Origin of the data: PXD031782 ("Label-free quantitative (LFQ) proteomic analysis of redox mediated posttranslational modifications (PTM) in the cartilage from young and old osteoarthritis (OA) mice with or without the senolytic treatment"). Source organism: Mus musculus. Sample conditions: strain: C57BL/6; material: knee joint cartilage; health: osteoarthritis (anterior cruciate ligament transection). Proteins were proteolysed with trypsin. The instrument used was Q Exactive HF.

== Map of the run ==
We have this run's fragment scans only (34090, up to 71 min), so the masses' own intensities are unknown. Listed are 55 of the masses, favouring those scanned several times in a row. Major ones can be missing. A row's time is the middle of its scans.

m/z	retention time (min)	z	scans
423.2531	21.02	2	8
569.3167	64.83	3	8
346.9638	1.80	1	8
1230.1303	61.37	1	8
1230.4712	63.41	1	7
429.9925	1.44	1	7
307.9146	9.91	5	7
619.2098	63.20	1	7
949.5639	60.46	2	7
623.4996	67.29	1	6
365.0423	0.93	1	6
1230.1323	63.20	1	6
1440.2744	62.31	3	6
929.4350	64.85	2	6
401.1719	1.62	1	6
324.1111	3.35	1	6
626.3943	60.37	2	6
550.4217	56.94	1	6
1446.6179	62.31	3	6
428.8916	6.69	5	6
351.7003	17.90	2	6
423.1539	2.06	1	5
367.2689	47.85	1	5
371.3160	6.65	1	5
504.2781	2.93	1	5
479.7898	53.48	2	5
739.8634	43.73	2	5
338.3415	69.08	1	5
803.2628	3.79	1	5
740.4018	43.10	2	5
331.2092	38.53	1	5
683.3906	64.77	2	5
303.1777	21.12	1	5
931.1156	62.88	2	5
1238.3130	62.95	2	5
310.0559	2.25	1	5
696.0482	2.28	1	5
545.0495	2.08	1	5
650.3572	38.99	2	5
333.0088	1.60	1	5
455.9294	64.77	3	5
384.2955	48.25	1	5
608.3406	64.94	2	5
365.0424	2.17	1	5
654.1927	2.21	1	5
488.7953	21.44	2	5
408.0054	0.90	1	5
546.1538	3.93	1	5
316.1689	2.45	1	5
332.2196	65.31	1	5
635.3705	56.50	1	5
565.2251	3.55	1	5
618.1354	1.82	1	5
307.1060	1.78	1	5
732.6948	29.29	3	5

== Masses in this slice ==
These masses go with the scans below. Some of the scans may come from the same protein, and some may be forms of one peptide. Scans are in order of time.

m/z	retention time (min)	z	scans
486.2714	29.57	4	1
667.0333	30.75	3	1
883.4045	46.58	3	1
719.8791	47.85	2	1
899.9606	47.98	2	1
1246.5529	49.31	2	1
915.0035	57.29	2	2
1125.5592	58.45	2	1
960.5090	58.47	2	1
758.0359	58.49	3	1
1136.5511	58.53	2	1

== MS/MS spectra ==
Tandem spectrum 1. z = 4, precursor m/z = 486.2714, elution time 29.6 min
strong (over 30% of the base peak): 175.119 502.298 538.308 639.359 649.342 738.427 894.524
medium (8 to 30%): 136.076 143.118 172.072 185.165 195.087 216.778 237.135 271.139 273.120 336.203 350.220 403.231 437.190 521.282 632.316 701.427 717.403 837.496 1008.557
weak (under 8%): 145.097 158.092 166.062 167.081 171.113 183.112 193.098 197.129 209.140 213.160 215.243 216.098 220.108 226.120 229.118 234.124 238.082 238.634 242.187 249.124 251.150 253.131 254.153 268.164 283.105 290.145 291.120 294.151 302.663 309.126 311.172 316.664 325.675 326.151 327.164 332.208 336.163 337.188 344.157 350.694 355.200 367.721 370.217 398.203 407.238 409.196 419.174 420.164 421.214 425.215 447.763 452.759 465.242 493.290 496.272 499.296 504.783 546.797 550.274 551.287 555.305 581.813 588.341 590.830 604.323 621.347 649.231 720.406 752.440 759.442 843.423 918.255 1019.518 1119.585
Top hit: VIHGNQIATNGVVHVIDR 0.99
Fragment assignments:
158.092: y1-NH3
172.072: GN internal
175.119: y1
185.165: a2
195.087: HG internal
209.140: VH-CO internal
213.160: b2
216.098: TN internal
229.118: ID internal
237.135: VH internal
251.150: IH internal
271.139: NGV internal
273.120: y2-NH3
290.145: y2
316.664: b6-NH3++
332.208: b3-H2O
336.203: VVH internal
344.157: ATNG internal
350.220: b3
403.231: y3
407.238: b4
437.190: HGNQ internal
447.763: y8++
493.290: a5
496.272: y9-NH3++
502.298: y4
504.783: y9++
521.282: b5
546.797: y10-NH3++
555.305: y10++
590.830: y11++
621.347: y5-H2O
632.316: b6-NH3
639.359: y5
649.342: b6
738.427: y6
837.496: y7
894.524: y8
1008.557: y9

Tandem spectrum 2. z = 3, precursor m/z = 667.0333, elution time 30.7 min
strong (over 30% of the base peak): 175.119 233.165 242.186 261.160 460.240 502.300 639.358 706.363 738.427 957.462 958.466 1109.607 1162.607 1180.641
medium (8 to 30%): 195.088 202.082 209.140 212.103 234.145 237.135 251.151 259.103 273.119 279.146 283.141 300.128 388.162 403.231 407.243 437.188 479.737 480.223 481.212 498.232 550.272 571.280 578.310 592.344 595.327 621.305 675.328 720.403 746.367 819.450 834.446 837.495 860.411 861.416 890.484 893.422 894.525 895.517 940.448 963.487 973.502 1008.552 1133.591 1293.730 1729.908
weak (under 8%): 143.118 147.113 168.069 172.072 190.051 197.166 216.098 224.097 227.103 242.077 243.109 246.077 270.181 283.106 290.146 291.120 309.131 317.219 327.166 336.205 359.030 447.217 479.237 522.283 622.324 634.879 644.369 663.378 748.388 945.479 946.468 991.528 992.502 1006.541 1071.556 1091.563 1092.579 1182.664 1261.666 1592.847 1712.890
Relative to scan 1, this peptide measures about 57.02 Da heavier. The peaks in common include scan 1's y2, y3, y4, y5, y6, y7, y8 and y9. Shifted by that mass: that scan's b2 to 270.181, b3 to 407.243, b5 to 578.310, b6 to 706.363.
Top hit: (+57.02)-VIHGNQIATNGVVHVIDR 0.65; alternatively something else 0.35
Fragment assignments:
172.072: GN internal
175.119: y1
195.088: HG internal
209.140: VH-CO internal
216.098: TN internal
237.135: VH internal
242.186: a2
243.109: NQ internal
251.151: IH internal
270.181: b2
273.119: y2-NH3
290.146: y2
300.128: GNQ internal
309.131: HGN internal
336.205: VVH internal
403.231: y3
407.243: b3
437.188: HGNQ internal
502.300: y4
578.310: b5
622.324: y5-NH3
639.358: y5
706.363: b6
738.427: y6
819.450: b7
837.495: y7
890.484: b8
894.525: y8
991.528: b9
1008.552: y9
1092.579: y10-NH3
1109.607: y10
1162.607: b11
1180.641: y11
1261.666: b12
1293.730: y12
1592.847: y15
1712.890: y16-NH3
1729.908: y16

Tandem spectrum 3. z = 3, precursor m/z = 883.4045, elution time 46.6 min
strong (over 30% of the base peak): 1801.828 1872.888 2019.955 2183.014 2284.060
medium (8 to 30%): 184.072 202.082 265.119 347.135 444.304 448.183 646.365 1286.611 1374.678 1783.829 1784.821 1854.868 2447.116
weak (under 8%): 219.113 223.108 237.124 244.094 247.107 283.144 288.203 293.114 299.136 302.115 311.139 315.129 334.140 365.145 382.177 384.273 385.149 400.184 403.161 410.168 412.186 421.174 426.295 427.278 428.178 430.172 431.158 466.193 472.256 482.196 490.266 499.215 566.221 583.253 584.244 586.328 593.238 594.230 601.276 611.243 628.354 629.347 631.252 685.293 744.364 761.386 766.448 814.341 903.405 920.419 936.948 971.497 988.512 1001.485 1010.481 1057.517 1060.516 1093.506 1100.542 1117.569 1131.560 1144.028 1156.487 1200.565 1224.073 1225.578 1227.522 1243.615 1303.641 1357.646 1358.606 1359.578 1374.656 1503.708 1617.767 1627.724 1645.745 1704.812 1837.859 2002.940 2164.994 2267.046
Top hit: (+57.02)-GSYTYFAPSNEAWENLDSDIRR 0.75; alternatively something else 0.25
Fragment assignments:
184.072: b2-H2O
202.082: b2
219.113: FA internal
237.124: YT-CO internal
244.094: NE internal
247.107: YT-H2O internal
265.119: YT internal
283.144: YF-CO internal
299.136: PSN internal
311.139: YF internal
315.129: NEA internal
347.135: b3-H2O
365.145: b3
382.177: YFA internal
412.186: TYF internal
426.295: y3-H2O
427.278: y3-NH3
428.178: PSNE internal
430.172: WEN internal
444.304: y3
448.183: b4-H2O
466.193: b4
499.215: PSNEA internal
611.243: b5-H2O
628.354: y5-H2O
629.347: y5-NH3
646.365: y5
685.293: PSNEAW internal
744.364: y6-NH3
761.386: y6
936.948: y16++
971.497: y8-NH3
988.512: y8
1001.485: y17-H2O++
1010.481: y17++
1100.542: y9-NH3
1117.569: y9
1224.073: y20++
1286.611: y10-NH3
1303.641: y10
1357.646: y11-NH3
1374.678: y11
1503.708: y12
1617.767: y13
1704.812: y14
1783.829: y15-H2O
1784.821: y15-NH3
1801.828: y15
1854.868: y16-H2O
1872.888: y16
2002.940: y17-NH3
2019.955: y17
2164.994: y18-H2O
2183.014: y18
2267.046: y19-NH3
2284.060: y19
2447.116: y20

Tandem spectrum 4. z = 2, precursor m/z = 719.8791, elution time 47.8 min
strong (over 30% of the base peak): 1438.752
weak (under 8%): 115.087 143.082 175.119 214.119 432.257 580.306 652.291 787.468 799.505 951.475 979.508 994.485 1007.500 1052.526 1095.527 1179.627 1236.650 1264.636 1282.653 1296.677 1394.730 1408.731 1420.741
Top hit: AAAITSDLLESLGR plus a sodium ion in place of a proton (+21.982 Da), site not determined 0.40; alternatively something else 0.60
Fragment assignments:
115.087: a2
143.082: b2
175.119: y1
214.119: b3
432.257: y4
652.291: b7
787.468: y7
979.508: a10
994.485: y9-NH3
1007.500: b10
1095.527: y10-NH3
1236.650: a13
1264.636: b13
1296.677: y12
1438.752: parent

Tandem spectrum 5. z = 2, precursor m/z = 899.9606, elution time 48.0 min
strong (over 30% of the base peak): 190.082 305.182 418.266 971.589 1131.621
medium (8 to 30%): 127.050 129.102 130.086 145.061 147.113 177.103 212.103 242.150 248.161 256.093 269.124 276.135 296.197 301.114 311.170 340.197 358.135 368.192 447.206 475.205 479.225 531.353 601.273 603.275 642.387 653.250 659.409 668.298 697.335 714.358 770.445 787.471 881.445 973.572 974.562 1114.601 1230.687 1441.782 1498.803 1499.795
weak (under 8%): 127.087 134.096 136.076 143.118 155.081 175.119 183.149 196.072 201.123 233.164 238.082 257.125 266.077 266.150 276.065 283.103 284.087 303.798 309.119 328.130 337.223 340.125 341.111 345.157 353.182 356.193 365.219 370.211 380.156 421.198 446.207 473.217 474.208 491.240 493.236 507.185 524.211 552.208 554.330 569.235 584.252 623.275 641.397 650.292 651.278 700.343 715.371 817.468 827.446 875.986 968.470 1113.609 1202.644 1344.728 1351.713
Top hit: (+57.02)-DQGPNVC(+57.02)ALQQILGTK 0.30; alternatively D(+57.02)QGPNVC(+57.02)ALQQILGTK 0.25; alternatively something else 0.45
Fragment assignments, taking the likeliest candidate:
127.087: GP-CO internal
129.102: y1-H2O
130.086: y1-NH3
145.061: a1
147.113: y1
155.081: GP internal
212.103: PN internal
242.150: LQ internal
248.161: y2
257.125: QQ internal
269.124: GPN internal
283.103: b2-H2O
284.087: b2-NH3
301.114: b2
305.182: y3
311.170: PNV internal
340.125: b3-H2O
341.111: b3-NH3
345.157: C(+57.02)AL internal
358.135: b3
368.192: GPNV internal
370.211: LQQ internal
418.266: y4
473.217: C(+57.02)ALQ internal
531.353: y5
552.208: b5-NH3
569.235: b5
641.397: y6-H2O
642.387: y6-NH3
650.292: b6-H2O
651.278: b6-NH3
659.409: y6
668.298: b6
770.445: y7-NH3
787.471: y7
971.589: y9
1113.609: y10-H2O
1114.601: y10-NH3
1131.621: y10
1230.687: y11
1344.728: y12
1441.782: y13
1498.803: y14
1499.795: y14 iso1

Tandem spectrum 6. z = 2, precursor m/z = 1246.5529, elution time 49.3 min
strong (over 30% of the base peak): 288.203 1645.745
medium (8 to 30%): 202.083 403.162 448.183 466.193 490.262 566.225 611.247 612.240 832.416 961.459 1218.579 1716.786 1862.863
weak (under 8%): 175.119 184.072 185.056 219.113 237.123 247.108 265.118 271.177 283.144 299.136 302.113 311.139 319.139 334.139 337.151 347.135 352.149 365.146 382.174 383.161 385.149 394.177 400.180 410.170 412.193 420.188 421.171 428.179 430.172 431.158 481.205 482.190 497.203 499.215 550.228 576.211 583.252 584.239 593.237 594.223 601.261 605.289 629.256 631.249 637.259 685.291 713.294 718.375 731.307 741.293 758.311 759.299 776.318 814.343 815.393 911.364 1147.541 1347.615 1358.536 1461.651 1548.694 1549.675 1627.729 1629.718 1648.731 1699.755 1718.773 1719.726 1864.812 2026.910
Top hit: (+57.02)-GSYTYFAPSNEAWENLDSDIR 0.70; alternatively something else 0.30
Fragment assignments:
175.119: y1
184.072: b2-H2O
202.083: b2
219.113: FA internal
237.123: YT-CO internal
247.108: YT-H2O internal
265.118: YT internal
271.177: y2-NH3
283.144: YF-CO internal
288.203: y2
299.136: PSN internal
311.139: YF internal
334.139: SYT-H2O internal
337.151: a3
347.135: b3-H2O
352.149: SYT internal
365.146: b3
382.174: YFA internal
410.170: YTY-H2O internal
428.179: YTY internal
430.172: WEN internal
448.183: b4-H2O
466.193: b4
490.262: y4
499.215: PSNEA internal
601.261: a5
605.289: y5
611.247: b5-H2O
629.256: b5
685.291: PSNEAW internal
718.375: y6
758.311: b6-H2O
776.318: b6
815.393: y7-NH3
832.416: y7
961.459: y8
1147.541: y9
1218.579: y10
1347.615: y11
1461.651: y12
1548.694: y13
1627.729: y14-H2O
1645.745: y14
1699.755: y15-NH3
1716.786: y15
2026.910: y17

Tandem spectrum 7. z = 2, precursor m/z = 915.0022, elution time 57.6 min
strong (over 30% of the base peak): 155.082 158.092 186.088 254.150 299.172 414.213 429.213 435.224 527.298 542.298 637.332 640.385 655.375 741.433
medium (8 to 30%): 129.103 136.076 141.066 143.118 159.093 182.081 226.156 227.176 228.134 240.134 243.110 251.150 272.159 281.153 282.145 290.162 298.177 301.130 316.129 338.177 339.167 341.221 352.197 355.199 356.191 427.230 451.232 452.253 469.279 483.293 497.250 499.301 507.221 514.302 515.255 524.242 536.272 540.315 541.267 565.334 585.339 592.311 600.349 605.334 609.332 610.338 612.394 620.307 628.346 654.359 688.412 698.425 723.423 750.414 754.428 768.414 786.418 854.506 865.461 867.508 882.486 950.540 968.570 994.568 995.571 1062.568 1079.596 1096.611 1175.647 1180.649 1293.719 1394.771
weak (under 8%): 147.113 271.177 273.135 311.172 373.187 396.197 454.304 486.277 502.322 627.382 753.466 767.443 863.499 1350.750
Top hit: NALQNIILYHLTPGVY 0.99
Fragment assignments:
136.076: immonium Y
158.092: a2
182.081: y1
186.088: b2
254.150: PGV internal
271.177: a3
281.153: y2
282.145: b3-NH3
299.172: b3
341.221: NII internal
352.197: HLT internal
355.199: TPGV internal
356.191: LQN internal
414.213: LYH internal
427.230: b4
435.224: y4
454.304: NIIL internal
469.279: LQNI internal
524.242: b5-NH3
527.298: ILYH internal
536.272: y5
637.332: b6-NH3
654.359: b6
750.414: b7-NH3
767.443: b7
786.418: y7
863.499: b8-NH3
1062.568: y9
1175.647: y10
1180.649: b10
1394.771: b12

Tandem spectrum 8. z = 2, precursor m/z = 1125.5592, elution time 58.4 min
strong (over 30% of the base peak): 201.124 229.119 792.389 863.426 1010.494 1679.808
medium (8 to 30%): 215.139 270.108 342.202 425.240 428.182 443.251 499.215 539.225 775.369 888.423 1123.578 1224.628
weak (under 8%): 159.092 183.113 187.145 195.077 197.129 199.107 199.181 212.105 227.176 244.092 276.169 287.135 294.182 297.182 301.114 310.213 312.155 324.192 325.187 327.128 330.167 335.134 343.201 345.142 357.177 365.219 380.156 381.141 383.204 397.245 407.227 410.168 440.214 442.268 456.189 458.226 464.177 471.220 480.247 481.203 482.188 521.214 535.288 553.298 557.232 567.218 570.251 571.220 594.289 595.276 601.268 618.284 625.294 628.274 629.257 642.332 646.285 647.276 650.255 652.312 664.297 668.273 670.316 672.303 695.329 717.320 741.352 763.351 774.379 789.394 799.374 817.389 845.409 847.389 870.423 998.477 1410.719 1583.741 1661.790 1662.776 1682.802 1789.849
Top hit: DLLTQPGDWTLFAPTNDAFK 0.99
Fragment assignments:
159.092: immonium W
187.145: LT-CO internal
197.129: LT-H2O internal
199.107: PT internal
199.181: LL-CO internal
201.124: a2
215.139: LT internal
227.176: LL internal
229.119: b2
270.108: PGD internal
276.169: y2-H2O
294.182: y2
301.114: NDA internal
324.192: b3-H2O
342.202: b3
365.219: y3
425.240: b4-H2O
443.251: b4
456.189: PGDW internal
480.247: y4
499.215: PTNDA internal
553.298: b5-H2O
557.232: PGDWT internal
594.289: y5
646.285: PTNDAF internal
670.316: PGDWTL internal
774.379: y7-H2O
775.369: y7-NH3
792.389: y7
845.409: y8-H2O
863.426: y8
1010.494: y9
1123.578: y10
1224.628: y11
1410.719: y12
1661.790: y15-H2O
1662.776: y15-NH3
1679.808: y15
1789.849: y16-H2O

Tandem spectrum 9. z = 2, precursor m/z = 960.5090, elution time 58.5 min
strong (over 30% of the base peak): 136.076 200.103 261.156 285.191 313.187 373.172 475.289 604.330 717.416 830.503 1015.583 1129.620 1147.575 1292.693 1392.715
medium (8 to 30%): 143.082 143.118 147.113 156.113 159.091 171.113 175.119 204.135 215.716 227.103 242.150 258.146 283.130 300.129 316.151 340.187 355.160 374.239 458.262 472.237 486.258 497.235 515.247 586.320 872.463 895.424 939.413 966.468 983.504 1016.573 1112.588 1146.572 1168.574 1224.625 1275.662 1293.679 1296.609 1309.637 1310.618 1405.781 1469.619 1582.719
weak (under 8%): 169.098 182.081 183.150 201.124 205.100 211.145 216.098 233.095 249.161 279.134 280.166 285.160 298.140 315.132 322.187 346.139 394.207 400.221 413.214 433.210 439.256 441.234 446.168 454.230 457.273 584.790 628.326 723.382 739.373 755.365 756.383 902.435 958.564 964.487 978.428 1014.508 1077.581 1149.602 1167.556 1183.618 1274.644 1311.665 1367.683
Top hit: (+43.01)-VGLSDLYNGQILETIGGK 0.90
Fragment assignments:
136.076: immonium Y
143.082: b1
143.118: GL-CO internal
147.113: y1
171.113: GL internal
200.103: b2
201.124: LS internal
204.135: y2
242.150: QI internal
258.146: GLS internal
261.156: y3
285.191: a3
298.140: LSD-H2O internal
300.129: NGQ internal
313.187: b3
316.151: LSD internal
373.172: GLSD internal
374.239: y4
400.221: b4
413.214: NGQI internal
457.273: y5-H2O
458.262: y5-NH3
475.289: y5
497.235: b5-H2O
515.247: b5
586.320: y6-H2O
604.330: y6
628.326: b6
717.416: y7
830.503: y8
958.564: y9
1015.583: y10
1112.588: y11-NH3
1129.620: y11
1275.662: y12-NH3
1292.693: y12
1405.781: y13

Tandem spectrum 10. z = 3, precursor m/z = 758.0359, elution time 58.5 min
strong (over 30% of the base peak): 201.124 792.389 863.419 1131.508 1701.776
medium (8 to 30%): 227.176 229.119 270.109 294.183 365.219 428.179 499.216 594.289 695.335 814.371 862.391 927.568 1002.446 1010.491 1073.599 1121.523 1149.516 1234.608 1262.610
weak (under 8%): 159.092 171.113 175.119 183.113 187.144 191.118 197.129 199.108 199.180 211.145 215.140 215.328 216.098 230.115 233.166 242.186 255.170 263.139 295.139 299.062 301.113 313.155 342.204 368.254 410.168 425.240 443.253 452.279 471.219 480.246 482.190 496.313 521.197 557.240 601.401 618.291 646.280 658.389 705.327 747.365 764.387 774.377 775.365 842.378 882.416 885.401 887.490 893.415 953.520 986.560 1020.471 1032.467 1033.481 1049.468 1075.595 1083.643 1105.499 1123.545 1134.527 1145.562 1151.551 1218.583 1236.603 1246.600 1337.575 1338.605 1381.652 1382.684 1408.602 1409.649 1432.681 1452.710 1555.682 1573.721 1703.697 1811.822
Compared with scan 8, the neutral mass is about 21.98 Da heavier. Shared peaks include scan 8's b4, y2, y3, y4, y5, y7, y8 and y9. Shifted by that mass: that scan's y15 to 1701.776.
Top hit: DLLTQPGDWTLFAPTNDAFK, carrying a sodium ion in place of a proton (+21.982 Da) at an undetermined site 0.90
Fragment assignments:
159.092: immonium W
171.113: PT-CO internal
183.113: y3++
187.144: LT-CO internal
197.129: LT-H2O internal
199.108: PT internal
199.180: LL-CO internal
201.124: a2
215.140: LT internal
216.098: TN internal
227.176: LL internal
229.119: b2
230.115: TQ internal
294.183: y2
301.113: NDA internal
342.204: b3
365.219: y3
425.240: b4-H2O
428.179: PTND internal
443.253: b4
480.246: y4
499.216: PTNDA internal
594.289: y5
646.280: PTNDAF internal
695.335: y6
774.377: y7-H2O
775.365: y7-NH3
792.389: y7
862.391: b8
863.419: y8
1010.491: y9
1121.523: a10
1131.508: b10-H2O
1149.516: b10
1234.608: a11
1262.610: b11
1409.649: b12
1701.776: y15
1811.822: y16-H2O

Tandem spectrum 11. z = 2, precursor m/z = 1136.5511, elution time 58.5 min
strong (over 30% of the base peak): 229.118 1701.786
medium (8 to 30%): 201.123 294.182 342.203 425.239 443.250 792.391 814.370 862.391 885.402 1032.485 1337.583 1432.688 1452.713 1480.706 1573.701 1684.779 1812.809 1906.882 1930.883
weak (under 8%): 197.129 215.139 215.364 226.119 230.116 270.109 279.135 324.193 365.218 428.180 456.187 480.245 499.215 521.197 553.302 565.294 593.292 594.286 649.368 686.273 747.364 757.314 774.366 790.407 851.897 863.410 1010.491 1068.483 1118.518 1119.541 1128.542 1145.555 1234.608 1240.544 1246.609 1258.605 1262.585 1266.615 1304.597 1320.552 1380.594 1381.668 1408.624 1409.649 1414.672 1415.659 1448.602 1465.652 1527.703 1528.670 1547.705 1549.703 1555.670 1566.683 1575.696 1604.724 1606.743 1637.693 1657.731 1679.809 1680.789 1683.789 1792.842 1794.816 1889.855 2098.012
The same neutral mass and time as scan 10, whose y2, y3, y4, y5, y7, y8, y9 and y15 are here too. So this is probably the same peptide, though this scan can't settle it alone.
Top hit: no confident match

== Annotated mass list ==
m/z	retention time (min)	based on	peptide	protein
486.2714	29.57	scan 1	VIHGNQIATNGVVHVIDR	Postn
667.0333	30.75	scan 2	(+57.02)-VIHGNQIATNGVVHVIDR (uncertain)	Postn, if the peptide is right
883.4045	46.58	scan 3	(+57.02)-GSYTYFAPSNEAWENLDSDIRR (uncertain)	Postn, if the peptide is right
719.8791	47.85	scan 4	AAAITSDLLESLGR, carrying a sodium ion in place of a proton (+21.982 Da) at an undetermined site (only a guess)	Postn, if the peptide is right
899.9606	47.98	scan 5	(+57.02)-DQGPNVC(+57.02)ALQQILGTK (only a guess)	Postn, if the peptide is right
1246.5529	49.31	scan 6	(+57.02)-GSYTYFAPSNEAWENLDSDIR (uncertain)	Postn, if the peptide is right
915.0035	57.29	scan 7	NALQNIILYHLTPGVY	Postn
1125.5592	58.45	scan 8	DLLTQPGDWTLFAPTNDAFK	Postn
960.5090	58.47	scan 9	(+43.01)-VGLSDLYNGQILETIGGK	Postn
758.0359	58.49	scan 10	DLLTQPGDWTLFAPTNDAFK with a sodium ion in place of a proton (+21.982 Da) (unlocalised)	Postn
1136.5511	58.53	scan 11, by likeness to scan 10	DLLTQPGDWTLFAPTNDAFK, carrying a sodium ion in place of a proton (+21.982 Da) at an undetermined site	Postn

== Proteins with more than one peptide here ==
- Scans 1, 7, 8, 9 and 10: 4 peptides of Periostin (Postn, Q62009). These scans cover residues 213-230, 440-457, 525-544 and 559-574 of its 838 residues. Scans 2, 3, 4, 5 and 6 may belong here too.